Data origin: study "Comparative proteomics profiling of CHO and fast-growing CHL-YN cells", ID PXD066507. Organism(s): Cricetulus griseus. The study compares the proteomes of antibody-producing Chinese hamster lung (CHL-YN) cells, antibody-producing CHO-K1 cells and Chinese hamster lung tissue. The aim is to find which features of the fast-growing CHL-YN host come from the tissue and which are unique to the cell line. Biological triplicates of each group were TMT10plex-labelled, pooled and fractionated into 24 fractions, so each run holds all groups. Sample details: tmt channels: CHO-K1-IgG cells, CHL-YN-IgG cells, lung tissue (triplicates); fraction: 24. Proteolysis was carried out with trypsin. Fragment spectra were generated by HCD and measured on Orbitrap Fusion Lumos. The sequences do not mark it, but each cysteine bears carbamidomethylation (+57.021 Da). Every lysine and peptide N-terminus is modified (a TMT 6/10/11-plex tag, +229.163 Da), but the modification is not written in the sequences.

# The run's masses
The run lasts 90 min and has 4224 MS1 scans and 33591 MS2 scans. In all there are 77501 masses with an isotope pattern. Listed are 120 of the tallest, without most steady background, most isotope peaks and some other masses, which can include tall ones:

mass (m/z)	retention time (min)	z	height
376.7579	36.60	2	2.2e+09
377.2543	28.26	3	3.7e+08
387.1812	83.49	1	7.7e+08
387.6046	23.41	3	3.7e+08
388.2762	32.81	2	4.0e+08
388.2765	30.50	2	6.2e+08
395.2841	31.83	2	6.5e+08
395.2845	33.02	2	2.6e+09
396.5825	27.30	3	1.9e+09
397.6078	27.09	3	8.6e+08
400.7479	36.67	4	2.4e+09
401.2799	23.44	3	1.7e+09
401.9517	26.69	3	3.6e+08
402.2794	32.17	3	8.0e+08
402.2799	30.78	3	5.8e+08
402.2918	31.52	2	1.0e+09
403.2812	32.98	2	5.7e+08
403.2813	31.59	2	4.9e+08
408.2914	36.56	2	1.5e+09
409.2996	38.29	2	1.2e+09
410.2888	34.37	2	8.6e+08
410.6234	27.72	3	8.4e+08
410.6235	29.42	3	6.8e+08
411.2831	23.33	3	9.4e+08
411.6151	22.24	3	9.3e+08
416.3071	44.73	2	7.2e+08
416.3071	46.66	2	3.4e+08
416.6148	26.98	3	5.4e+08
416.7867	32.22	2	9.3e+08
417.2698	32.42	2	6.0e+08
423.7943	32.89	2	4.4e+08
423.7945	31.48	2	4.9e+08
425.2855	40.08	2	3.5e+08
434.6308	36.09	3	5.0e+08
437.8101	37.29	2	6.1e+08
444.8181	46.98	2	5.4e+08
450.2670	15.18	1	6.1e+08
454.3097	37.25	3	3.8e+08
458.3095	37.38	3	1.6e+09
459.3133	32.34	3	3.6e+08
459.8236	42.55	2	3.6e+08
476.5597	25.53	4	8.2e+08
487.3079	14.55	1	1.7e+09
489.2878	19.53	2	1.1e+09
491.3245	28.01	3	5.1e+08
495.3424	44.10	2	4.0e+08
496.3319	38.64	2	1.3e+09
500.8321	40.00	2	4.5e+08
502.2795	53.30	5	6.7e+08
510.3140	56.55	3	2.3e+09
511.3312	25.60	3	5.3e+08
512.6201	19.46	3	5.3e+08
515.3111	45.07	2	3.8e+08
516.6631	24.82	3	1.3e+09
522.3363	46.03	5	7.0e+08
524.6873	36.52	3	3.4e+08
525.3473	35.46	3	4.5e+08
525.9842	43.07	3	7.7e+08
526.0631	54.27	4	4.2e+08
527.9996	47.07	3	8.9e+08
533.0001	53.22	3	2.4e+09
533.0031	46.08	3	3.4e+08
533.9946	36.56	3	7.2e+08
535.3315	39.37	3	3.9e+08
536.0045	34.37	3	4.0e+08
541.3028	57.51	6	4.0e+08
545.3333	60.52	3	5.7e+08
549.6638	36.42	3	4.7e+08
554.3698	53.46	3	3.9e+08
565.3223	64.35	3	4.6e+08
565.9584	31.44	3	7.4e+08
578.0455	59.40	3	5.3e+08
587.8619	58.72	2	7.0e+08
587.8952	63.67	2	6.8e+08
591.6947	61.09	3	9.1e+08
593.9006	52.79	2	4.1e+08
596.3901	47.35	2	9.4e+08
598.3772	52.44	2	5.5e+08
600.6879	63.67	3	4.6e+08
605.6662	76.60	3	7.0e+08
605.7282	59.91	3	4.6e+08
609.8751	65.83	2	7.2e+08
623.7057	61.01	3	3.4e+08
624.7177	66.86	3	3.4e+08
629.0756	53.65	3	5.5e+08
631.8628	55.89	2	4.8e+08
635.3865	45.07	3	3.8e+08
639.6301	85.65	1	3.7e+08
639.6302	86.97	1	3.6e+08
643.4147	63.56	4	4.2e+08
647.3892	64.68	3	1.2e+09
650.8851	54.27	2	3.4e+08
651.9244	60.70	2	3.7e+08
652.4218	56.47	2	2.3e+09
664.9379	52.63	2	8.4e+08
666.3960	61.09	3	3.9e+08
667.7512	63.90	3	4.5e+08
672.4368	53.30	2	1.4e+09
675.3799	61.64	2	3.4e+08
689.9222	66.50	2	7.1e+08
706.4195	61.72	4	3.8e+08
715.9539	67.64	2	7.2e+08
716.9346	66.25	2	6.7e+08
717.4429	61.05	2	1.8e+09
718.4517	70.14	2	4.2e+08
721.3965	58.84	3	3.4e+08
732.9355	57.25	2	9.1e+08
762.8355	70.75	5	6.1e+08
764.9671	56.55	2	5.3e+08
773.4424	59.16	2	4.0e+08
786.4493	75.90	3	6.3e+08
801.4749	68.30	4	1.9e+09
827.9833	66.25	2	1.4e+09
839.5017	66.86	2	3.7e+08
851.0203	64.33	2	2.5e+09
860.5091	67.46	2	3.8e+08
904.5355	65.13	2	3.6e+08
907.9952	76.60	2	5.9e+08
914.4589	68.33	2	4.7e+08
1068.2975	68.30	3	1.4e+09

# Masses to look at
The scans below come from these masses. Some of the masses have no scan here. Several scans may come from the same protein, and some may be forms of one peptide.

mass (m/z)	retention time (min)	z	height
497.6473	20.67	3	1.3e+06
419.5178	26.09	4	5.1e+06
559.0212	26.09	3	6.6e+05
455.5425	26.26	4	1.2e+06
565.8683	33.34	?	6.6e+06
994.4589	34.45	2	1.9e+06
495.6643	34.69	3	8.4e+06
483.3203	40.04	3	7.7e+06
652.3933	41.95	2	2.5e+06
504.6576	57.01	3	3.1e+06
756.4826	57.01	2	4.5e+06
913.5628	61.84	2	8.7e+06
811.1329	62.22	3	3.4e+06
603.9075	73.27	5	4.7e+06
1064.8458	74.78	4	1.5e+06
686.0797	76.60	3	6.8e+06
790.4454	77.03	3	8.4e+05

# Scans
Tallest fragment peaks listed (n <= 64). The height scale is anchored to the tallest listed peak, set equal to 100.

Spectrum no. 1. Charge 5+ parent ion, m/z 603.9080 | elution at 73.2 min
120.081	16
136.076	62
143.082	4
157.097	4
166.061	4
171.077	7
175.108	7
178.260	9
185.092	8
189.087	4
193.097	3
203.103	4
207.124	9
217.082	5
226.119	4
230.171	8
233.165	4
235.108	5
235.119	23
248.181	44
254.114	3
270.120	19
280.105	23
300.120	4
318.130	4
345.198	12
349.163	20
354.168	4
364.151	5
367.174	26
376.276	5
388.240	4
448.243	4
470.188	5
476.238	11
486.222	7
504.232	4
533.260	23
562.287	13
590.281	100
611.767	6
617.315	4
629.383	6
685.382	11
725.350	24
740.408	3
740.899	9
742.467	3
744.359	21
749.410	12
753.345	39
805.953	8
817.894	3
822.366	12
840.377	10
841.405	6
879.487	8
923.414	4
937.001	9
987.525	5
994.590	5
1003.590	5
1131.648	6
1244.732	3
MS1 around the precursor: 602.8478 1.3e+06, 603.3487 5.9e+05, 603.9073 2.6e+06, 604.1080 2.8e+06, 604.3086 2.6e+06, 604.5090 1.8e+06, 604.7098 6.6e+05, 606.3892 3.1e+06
Fragment assignments: -
Top hit: unknown

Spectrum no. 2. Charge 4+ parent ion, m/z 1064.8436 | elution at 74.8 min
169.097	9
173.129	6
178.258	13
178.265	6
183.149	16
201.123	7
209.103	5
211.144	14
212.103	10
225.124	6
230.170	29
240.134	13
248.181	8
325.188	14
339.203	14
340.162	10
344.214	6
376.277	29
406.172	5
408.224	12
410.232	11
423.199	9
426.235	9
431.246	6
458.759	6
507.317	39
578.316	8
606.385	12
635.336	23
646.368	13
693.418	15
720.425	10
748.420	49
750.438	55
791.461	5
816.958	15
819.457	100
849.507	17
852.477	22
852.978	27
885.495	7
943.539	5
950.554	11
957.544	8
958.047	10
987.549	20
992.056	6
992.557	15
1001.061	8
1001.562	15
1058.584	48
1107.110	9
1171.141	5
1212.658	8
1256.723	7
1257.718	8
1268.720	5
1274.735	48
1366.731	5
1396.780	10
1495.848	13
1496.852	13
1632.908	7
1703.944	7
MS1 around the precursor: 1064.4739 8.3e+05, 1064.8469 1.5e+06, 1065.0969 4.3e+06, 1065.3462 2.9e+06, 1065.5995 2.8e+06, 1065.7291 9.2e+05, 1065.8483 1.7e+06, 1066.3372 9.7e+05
Fragment assignments:
y1 +K 376.277
y2 +M 507.317
y3 +V 606.385
y4 +S 693.418
y5 +G 750.438
y6 +V 849.507
y7 +T 950.554
y10 +PLN 1274.735
b1 +N 344.214
b2 +S 431.246
b3 +F 578.316
b4 +G 635.336
b5 +L 748.420
b6 +A 819.457
b8 +PA 987.549
b9 +A 1058.584
b11 +PL 1268.720
b12 +Q 1396.780
b13 +V 1495.848
b14 +H 1632.908
b14^2 816.958
b15 +A 1703.944
b15^2 852.477
b17^2 +PL 957.544
b18^2 +S 1001.061
y10-H2O 1256.723
y10-NH3 1257.718
b18-H2O^2 992.056
b18-NH3^2 992.557
b22-NH3^2 1212.658
a5 720.425
a6 791.461
int(AP) 169.097
int(LS-CO) 173.129
int(PL-CO) 183.149
int(LS) 201.123
int(HA) 209.103
int(PL) 211.144
int(PN) 212.103
int(APA) 240.134
int(PLN) 325.188
int(PLQ) 339.203
int(PNQ) 340.162
int(PLNT) 426.235
int(PLQVHA) 646.368
intact tag 230.170
b15^2 M+1 852.978
b17^2 M+1 958.047
b18^2 M+1 1001.562
b13 M+1 1496.852
Top hit: NSFGLAPAAPLQVHAPLSPNQTVELSLPLNTVGSVMK (prob. 99%)

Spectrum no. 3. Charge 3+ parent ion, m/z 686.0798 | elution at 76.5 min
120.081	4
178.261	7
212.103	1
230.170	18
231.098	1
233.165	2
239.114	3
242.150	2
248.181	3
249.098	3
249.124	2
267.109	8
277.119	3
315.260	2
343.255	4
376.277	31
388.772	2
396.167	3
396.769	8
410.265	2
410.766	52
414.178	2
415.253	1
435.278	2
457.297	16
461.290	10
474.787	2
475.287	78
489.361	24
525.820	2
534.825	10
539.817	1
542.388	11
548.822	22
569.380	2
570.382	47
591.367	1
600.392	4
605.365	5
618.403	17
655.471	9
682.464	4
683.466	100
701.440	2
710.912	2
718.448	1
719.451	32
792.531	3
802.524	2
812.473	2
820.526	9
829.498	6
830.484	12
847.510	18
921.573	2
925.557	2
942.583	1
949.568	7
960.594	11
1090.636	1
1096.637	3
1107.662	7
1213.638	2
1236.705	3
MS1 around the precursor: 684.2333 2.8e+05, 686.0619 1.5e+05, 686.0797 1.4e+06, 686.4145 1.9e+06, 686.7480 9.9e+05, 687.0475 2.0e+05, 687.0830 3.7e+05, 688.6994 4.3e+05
Fragment assignments:
y1 +K 376.277
y2 +I 489.361
y3 +E 618.403
y4 +T 719.451
y5 +Q 847.510
y6 +L 960.594
y7 +F 1107.662
y8 +E 1236.705
b1 +L 343.255
b2 +N 457.297
b3 +L 570.382
b4 +L 683.466
b5 +H 820.526
b5^2 410.766
b6 +E 949.568
b6^2 475.287
b7 +F 1096.637
b7^2 548.822
b8^2 +L 605.365
y3-H2O 600.392
y4-H2O 701.440
y5-H2O 829.498
y5-NH3 830.484
y5-H2O^2 415.253
y6-H2O 942.583
y7-NH3 1090.636
b7-H2O^2 539.817
b10-H2O^2 710.912
a1 315.260
a3 542.388
a4 655.471
a5 792.531
a6 921.573
int(TE) 231.098
int(HE-CO) 239.114
int(LQ) 242.150
int(HE-H2O) 249.098
int(EF-CO) 249.124
int(HE) 267.109
int(EF) 277.119
int(HEF-H2O) 396.167
int(HEF) 414.178
immonium F 120.081
intact tag 230.170
Top hit: LNLLHEFLQTEIK (prob. 99%)

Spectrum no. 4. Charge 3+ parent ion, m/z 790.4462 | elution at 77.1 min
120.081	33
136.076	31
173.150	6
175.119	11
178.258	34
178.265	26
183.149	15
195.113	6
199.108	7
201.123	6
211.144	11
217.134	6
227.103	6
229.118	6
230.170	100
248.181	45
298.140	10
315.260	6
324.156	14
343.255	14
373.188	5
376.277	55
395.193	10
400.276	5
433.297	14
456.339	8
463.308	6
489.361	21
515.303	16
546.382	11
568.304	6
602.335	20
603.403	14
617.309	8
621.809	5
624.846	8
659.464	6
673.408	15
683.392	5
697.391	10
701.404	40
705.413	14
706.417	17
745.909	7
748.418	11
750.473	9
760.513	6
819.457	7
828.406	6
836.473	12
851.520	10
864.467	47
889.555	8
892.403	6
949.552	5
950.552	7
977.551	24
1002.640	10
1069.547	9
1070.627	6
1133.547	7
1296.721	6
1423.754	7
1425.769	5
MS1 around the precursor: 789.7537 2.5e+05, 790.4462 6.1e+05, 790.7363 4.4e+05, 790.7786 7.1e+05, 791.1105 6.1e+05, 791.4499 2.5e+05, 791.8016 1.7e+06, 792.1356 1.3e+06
Fragment assignments:
y1 +K 376.277
y2 +L 489.361
y3 +N 603.403
y4 +F 750.473
y5 +T 851.520
b1 +I 343.255
b2 +G 400.276
b3 +D 515.303
b4 +S 602.335
b5 +V 701.404
b6 +Y 864.467
b7 +L 977.551
b5-H2O 683.392
a1 315.260
a5 673.408
a6 836.473
a7 949.552
int(PEA) 298.140
int(PPE) 324.156
int(PPEA) 395.193
immonium F 120.081
immonium Y 136.076
intact tag 230.170
Top hit: IGDSVYLPPEAFTFNLK (prob. 99%)
Likely co-fragmented peptide: GTNDM[Oxidation]QLQHVIETLIGK [z=3] - y2 433.297, y3 546.382, b4 617.309, y4 659.464, y5 760.513, y6 889.555, b6 892.403, y7 1002.640, b8 1133.547

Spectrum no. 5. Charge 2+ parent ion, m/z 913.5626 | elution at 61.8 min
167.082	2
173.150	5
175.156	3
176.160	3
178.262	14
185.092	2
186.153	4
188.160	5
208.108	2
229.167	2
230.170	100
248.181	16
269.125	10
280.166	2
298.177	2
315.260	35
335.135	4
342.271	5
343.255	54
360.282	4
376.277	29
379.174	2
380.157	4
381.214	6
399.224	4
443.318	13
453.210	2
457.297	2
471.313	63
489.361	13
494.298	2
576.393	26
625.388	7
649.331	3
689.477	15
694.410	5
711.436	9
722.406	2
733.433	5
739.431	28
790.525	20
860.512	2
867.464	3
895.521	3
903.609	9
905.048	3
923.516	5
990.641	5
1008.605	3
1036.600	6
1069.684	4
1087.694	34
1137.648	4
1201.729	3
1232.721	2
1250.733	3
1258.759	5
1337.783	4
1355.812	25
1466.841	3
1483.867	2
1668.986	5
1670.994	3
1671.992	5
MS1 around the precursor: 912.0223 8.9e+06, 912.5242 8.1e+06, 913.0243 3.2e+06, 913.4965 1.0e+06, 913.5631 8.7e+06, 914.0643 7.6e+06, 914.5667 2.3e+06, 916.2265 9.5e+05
Fragment assignments:
y1 +K 376.277
y2 +L 489.361
y3 +S 576.393
y4 +L 689.477
y5 +T 790.525
y6 +L 903.609
y7 +S 990.641
y8 +P 1087.694
y9 +N 1201.729
y10 +G 1258.759
y11 +P 1355.812
y12 +Q 1483.867
b1 +I 343.255
b2 +Q 471.313
b4 +PG 625.388
b5 +N 739.431
b7 +PS 923.516
b8 +L 1036.600
b9 +T 1137.648
b10 +L 1250.733
y8-H2O 1069.684
y12-NH3 1466.841
y12-H2O^2 733.433
b5-NH3 722.406
b10-H2O 1232.721
a1 315.260
a2 443.318
a5 711.436
a7 895.521
a8 1008.605
parent-NH3^2 905.048
int(PS-H2O) 167.082
int(PS) 185.092
int(PGN) 269.125
int(PSL-H2O) 280.166
int(PSL) 298.177
int(PSLT) 399.224
int(PGNPS) 453.210
intact tag 230.170
Top hit: IQPGNPSLTLSLK (prob. 99%)

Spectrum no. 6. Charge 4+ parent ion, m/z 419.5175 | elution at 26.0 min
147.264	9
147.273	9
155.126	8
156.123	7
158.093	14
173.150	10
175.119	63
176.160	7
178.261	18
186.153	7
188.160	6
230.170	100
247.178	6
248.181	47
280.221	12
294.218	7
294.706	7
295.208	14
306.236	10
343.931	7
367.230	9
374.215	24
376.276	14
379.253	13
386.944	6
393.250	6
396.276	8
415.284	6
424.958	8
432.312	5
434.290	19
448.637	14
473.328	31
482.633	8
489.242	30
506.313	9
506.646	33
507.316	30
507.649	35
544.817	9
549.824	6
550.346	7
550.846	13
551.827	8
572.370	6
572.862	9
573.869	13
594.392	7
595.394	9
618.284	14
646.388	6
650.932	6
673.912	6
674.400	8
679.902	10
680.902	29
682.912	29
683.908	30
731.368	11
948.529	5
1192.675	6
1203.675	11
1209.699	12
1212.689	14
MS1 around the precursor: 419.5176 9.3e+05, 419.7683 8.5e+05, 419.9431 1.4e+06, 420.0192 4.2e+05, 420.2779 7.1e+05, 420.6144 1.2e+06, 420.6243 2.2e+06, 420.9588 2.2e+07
Fragment assignments:
y1 +R 175.119
y5 489.242
y6 +E 618.284
y7 +L 731.368
y8^2 +K 544.817
b1^2 +K 294.218
b4^3 +KLE 396.276
b5^3 +G 415.284
b6^2 +G 650.932
b6^3 434.290
y1-NH3 158.093
intact tag 230.170
Top hit: KKLEGGAER (prob. 99%)

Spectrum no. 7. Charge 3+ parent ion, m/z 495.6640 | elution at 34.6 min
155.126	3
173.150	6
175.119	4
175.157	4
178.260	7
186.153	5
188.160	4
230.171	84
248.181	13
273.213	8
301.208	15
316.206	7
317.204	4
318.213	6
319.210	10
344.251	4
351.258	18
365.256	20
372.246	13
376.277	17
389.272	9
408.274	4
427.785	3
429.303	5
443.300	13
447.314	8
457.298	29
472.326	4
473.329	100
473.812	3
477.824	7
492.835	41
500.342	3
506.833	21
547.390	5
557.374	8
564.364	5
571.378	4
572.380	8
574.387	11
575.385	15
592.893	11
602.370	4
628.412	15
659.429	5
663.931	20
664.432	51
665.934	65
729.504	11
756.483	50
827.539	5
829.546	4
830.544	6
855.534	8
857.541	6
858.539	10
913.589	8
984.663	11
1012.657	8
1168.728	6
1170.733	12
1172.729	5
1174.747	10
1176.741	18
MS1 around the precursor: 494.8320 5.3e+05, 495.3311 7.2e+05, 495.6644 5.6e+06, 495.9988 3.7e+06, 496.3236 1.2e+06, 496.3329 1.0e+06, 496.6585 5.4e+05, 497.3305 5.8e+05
Fragment assignments:
y1 +K 376.277
y2 +P 473.329
y4 +SV 659.429
y5 +P 756.483
y6^2 +K 557.374
y7^2 +A 592.893
b1 +A 301.208
b2 +A 372.246
b3 +K 729.504
b3^2 365.256
b5 +PS 913.589
b5^2 457.298
b6 +V 1012.657
b6^2 506.833
a1 273.213
a2 344.251
a6 984.663
intact tag 230.171
Top hit: AAKPSVPK (prob. 99%)

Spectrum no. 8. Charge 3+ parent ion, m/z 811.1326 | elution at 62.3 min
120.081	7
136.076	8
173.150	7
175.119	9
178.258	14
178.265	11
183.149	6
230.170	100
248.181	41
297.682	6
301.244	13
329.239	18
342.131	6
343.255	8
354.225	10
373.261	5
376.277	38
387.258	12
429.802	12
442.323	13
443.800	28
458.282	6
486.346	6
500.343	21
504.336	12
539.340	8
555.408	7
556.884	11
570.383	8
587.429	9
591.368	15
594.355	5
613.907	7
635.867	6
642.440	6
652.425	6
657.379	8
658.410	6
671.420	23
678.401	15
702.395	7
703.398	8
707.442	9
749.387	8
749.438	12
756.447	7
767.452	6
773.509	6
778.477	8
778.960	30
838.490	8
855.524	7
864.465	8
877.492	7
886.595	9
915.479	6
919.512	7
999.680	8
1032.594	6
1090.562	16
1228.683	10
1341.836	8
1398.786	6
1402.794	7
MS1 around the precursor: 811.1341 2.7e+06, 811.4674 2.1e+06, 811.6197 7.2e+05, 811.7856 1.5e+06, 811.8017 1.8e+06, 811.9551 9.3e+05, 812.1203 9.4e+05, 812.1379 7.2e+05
Fragment assignments:
y1 +K 376.277
y3 +GA 504.336
y4 +S 591.368
y5 +S 678.401
y6 +A 749.438
y7 +D 864.465
y9 +PE 1090.562
b1 +K 587.429
b2 +W 773.509
b2^2 387.258
b3 +L 886.595
b3^2 443.800
b4 +L 999.680
b4^2 500.343
b5^2 +L 556.884
b6^2 +N 613.907
b7 +D 1341.836
b7^2 671.420
b11^2 877.492
int(DPE) 342.131
intact tag 230.170
Top hit: KWLLLNDPEDASSGAK (prob. 99%)

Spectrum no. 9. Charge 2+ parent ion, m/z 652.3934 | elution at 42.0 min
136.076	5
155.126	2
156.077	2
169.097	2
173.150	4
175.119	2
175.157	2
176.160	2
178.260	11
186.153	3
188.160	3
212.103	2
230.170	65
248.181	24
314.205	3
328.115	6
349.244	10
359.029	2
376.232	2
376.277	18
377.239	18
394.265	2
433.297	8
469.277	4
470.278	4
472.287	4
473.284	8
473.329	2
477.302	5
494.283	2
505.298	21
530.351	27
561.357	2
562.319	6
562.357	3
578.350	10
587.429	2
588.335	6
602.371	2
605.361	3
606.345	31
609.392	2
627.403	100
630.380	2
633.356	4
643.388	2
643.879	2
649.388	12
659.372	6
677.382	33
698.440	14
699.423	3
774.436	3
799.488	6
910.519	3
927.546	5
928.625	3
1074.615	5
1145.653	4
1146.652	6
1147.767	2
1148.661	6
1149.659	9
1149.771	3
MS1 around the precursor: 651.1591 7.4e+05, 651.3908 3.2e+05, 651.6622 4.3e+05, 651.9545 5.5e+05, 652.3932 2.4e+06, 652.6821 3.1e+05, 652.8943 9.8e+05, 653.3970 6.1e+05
Fragment assignments:
y1 +K 376.277
y2 +G 433.297
y3 +P 530.351
y4 +P 627.403
y4^2 314.205
y5 +A 698.440
y6 +T 799.488
y7 +Q 927.546
b1 +F 377.239
b2 +Q 505.298
b3 +T 606.345
b4 +A 677.382
b5 +P 774.436
y4-H2O 609.392
y7-NH3 910.519
b3-H2O 588.335
b4-H2O 659.372
a1 349.244
a2 477.302
a3 578.350
a4 649.388
parent-H2O^2 643.388
parent-NH3^2 643.879
int(AP) 169.097
intact tag 230.170
Top hit: FQTAPPGK (prob. 99%)

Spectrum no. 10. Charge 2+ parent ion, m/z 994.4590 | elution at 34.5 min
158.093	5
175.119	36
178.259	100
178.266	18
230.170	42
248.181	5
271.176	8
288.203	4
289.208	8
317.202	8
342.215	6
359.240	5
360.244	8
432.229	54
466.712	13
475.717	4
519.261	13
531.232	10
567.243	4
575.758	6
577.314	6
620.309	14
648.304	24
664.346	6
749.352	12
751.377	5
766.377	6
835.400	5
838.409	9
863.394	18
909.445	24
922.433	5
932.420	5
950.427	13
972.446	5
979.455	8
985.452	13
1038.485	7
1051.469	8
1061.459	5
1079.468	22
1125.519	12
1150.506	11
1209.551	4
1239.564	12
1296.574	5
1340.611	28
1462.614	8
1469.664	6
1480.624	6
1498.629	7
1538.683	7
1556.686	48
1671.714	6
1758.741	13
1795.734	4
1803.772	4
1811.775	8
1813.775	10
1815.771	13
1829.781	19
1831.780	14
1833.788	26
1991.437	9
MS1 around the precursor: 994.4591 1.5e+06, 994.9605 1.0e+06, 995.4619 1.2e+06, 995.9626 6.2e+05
Fragment assignments:
y1 +R 175.119
y2 +L 288.203
y3 +A 359.240
y5 +SM 577.314
y6 +S 664.346
y7 +S 751.377
y8 +S 838.409
y9 +A 909.445
y10 +E 1038.485
y11 +S 1125.519
y12 +N 1239.564
y13 +T 1340.611
y14 +E 1469.664
y15 +S 1556.686
y16 +D 1671.714
b1 +S 317.202
b2 +D 432.229
b3 +S 519.261
b4 +E 648.304
b5 +T 749.352
b6 +N 863.394
b7 +S 950.427
b8 +E 1079.468
b9 +A 1150.506
b13 1498.629
y1-NH3 158.093
y2-NH3 271.176
y3-NH3 342.215
y15-H2O 1538.683
b7-H2O 932.420
b8-H2O 1061.459
b13-H2O 1480.624
a1 289.208
a4 620.309
a6 835.400
a7 922.433
a8 1051.469
parent-H2O^2 985.452
intact tag 230.170
Top hit: SDSETNSEASSSSMALR (prob. 99%)

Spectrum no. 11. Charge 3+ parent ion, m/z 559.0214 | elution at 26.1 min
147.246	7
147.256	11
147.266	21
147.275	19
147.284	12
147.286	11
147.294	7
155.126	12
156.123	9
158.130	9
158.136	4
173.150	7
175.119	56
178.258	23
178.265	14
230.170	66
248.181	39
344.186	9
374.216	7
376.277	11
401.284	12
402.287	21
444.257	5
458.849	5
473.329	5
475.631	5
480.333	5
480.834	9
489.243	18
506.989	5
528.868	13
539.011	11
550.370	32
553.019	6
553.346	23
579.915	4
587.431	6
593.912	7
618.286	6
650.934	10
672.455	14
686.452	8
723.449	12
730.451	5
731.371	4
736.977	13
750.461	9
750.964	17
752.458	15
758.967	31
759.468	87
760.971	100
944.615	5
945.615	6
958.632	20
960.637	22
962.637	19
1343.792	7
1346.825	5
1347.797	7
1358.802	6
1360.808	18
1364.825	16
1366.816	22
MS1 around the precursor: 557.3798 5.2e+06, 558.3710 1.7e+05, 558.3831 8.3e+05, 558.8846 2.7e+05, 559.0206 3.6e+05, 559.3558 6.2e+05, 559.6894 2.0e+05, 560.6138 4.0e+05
The same neutral mass as scan 6, at another charge and at about the same time. Recurring here: that scan's b6^2, y1, y5, y6 and y7.
Fragment assignments:
y1 +R 175.119
y5 489.243
y6 +E 618.286
y7 +L 731.371
b1 +K 587.431
b4^2 +KLE 593.912
b6^2 +GG 650.934
b7^2 +A 686.452
parent-H2O^3 553.019
parent-NH3^3 553.346
intact tag 230.170
Top hit: KKLEGGAER (prob. 99%)

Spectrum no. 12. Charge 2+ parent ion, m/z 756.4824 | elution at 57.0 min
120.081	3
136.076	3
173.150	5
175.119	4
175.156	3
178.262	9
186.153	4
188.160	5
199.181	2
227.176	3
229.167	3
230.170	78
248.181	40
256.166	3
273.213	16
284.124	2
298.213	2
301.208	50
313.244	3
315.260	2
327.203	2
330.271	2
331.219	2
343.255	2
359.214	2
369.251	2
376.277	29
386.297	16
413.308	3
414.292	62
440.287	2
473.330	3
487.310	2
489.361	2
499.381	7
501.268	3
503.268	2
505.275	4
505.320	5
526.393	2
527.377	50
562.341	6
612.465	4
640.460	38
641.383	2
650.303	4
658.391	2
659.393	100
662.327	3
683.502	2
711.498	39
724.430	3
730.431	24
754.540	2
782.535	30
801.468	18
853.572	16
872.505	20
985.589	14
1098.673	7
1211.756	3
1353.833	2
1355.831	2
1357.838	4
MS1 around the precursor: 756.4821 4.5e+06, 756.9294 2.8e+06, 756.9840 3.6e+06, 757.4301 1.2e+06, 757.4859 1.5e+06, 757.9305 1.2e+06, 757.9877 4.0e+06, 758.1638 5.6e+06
Fragment assignments:
y1 +K 376.277
y2 +E 505.320
y3 +G 562.341
y4 +P 659.393
y5 +A 730.431
y6 +A 801.468
y7 +A 872.505
y8 +L 985.589
y9 +I 1098.673
y10 +I 1211.756
b1 +A 301.208
b2 +I 414.292
b3 +I 527.377
b4 +L 640.460
b5 +A 711.498
b6 +A 782.535
b7 +A 853.572
y2-H2O 487.310
y4-H2O 641.383
a1 273.213
a2 386.297
a3 499.381
a4 612.465
a5 683.502
a6 754.540
int(II-CO) 199.181
int(II) 227.176
int(LAA) 256.166
int(PGE) 284.124
int(ILA) 298.213
int(LAAA) 327.203
int(ILAA) 369.251
intact tag 230.170
Top hit: AIILAAAPGEK (prob. 99%)

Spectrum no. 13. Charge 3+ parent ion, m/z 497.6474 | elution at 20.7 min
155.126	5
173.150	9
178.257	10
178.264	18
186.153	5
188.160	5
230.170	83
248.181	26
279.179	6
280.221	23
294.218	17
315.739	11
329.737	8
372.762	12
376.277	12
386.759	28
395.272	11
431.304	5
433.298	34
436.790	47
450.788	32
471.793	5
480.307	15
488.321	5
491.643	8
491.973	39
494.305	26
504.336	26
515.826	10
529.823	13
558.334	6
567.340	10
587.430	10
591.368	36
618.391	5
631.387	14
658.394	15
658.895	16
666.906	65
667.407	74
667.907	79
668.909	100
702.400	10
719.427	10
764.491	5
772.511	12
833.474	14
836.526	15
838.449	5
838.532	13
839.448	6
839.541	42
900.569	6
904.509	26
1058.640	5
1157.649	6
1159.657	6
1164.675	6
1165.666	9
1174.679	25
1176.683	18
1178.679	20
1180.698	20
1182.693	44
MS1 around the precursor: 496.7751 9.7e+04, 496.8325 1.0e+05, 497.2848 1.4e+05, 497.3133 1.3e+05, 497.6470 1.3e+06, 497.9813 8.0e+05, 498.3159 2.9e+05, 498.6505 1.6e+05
Fragment assignments:
y1 +K 376.277
y2 +G 433.298
y3 +A 504.336
y4 +S 591.368
y5 +Q 719.427
y6 +N 833.474
y7 +A 904.509
b1 +K 587.430
b1^2 294.218
b2^2 +A 329.737
b3 +N 772.511
b3^2 386.759
b4 +Q 900.569
b4^2 450.788
b5^2 +S 494.305
b6 +A 1058.640
b6^2 529.823
b7^2 +G 558.334
y5-NH3 702.400
parent-H2O^3 491.643
parent-NH3^3 491.973
intact tag 230.170
Top hit: KANQSAGK (prob. 99%)

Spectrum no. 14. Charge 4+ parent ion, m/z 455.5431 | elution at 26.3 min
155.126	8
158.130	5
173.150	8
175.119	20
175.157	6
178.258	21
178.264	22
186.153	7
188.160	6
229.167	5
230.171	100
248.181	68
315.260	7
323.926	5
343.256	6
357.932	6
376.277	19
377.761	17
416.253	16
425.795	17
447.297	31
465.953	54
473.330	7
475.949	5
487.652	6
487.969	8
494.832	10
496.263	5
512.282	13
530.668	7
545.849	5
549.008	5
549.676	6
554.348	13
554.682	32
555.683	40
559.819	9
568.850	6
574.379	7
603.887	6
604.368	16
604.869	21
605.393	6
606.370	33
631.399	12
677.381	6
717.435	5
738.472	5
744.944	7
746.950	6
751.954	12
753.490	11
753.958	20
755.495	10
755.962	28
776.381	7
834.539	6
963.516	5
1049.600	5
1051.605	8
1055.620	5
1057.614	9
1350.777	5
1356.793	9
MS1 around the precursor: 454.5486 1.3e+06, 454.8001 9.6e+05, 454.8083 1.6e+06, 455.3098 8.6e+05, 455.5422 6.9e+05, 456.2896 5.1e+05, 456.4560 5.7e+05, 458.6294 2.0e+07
Fragment assignments:
y1 +K 376.277
y3 +PT 574.379
y4 +G 631.399
y5^2 +K 494.832
y7^3 +KD 487.652
b3^2 +EKD 416.253
intact tag 230.171
Top hit: EKDKGPTK (prob. 90%)

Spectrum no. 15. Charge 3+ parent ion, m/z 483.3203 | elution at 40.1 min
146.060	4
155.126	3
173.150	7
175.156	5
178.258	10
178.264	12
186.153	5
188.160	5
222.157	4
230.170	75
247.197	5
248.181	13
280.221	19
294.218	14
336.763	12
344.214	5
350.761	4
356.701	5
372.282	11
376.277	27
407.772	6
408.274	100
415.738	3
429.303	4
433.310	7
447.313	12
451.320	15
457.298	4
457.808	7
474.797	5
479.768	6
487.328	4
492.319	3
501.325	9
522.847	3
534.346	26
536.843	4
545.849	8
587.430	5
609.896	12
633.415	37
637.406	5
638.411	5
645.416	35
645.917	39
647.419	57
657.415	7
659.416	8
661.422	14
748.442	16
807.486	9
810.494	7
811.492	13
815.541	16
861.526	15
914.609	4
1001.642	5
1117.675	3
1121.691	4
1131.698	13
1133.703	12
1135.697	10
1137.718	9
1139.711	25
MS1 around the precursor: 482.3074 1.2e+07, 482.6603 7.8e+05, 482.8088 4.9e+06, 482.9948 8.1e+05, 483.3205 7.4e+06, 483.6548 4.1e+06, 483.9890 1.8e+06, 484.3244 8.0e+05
Fragment assignments:
y1 +K 376.277
y2 +A 447.313
y3 +S 534.346
y4 +V 633.415
y5 +D 748.442
y6 +I 861.526
b1 +K 587.430
b1^2 294.218
b2^2 +I 350.761
b3 +D 815.541
b3^2 408.274
b4 +V 914.609
b4^2 457.808
b5 +S 1001.642
b5^2 501.325
b6^2 +A 536.843
y2-H2O 429.303
b5-H2O^2 492.319
intact tag 230.170
Top hit: KIDVSAK (prob. 99%)

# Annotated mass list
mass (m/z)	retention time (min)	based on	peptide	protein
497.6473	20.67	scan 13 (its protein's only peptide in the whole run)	KANQSAGK	Thumpd3 (rests on one peptide)
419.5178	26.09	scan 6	KKLEGGAER	H1.10 linker histone (A0A8C2M9P6)
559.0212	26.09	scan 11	KKLEGGAER	H1.10 linker histone (A0A8C2M9P6)
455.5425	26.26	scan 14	EKDKGPTK	DNA (cytosine-5)-methyltransferase 1 (A0A061I9I5)
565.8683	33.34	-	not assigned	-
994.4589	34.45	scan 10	SDSETNSEASSSSMALR	DNA (cytosine-5)-methyltransferase 1 (A0A061I9I5)
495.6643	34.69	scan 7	AAKPSVPK	H1.10 linker histone (A0A8C2M9P6)
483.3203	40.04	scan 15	KIDVSAK	DNA (cytosine-5)-methyltransferase 1 (A0A061I9I5)
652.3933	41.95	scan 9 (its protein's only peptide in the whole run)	FQTAPPGK	Slc25a20 (rests on one peptide)
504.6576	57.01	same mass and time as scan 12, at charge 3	AIILAAAPGEK	DNA (cytosine-5)-methyltransferase 1 (A0A061I9I5)
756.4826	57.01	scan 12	AIILAAAPGEK	DNA (cytosine-5)-methyltransferase 1 (A0A061I9I5)
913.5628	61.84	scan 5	IQPGNPSLTLSLK	a variant or close relative of AP-1 complex subunit beta-1-like isoform 1 (A0A061I0H5)
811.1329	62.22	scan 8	KWLLLNDPEDASSGAK	Myof
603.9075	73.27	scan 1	not assigned	-
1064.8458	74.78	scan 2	NSFGLAPAAPLQVHAPLSPNQTVELSLPLNTVGSVMK	a variant or close relative of AP-1 complex subunit beta-1-like isoform 1 (A0A061I0H5)
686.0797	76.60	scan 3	LNLLHEFLQTEIK	DNA (cytosine-5)-methyltransferase 1 (A0A061I9I5)
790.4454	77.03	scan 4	IGDSVYLPPEAFTFNLK	DNA (cytosine-5)-methyltransferase 1 (A0A061I9I5)

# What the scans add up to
- Scans 2 and 5: 2 peptides of AP-1 complex subunit beta-1-like isoform 1 (H671_7g18640, A0A061I0H5) or of its close relatives.
- Scans 3, 4, 10, 12, 14 and 15: 6 peptides of DNA (cytosine-5)-methyltransferase 1 (H671_4g12469, A0A061I9I5). These scans cover residues 424-436, 518-534, 1010-1024, 1343-1359 and 1720-1730 of its 2024 residues.
- Scans 6, 7 and 11: 2 peptides of H1.10 linker histone (LOC113836998, A0A8C2M9P6). These scans cover residues 118-126 and 173-180 of its 186 residues.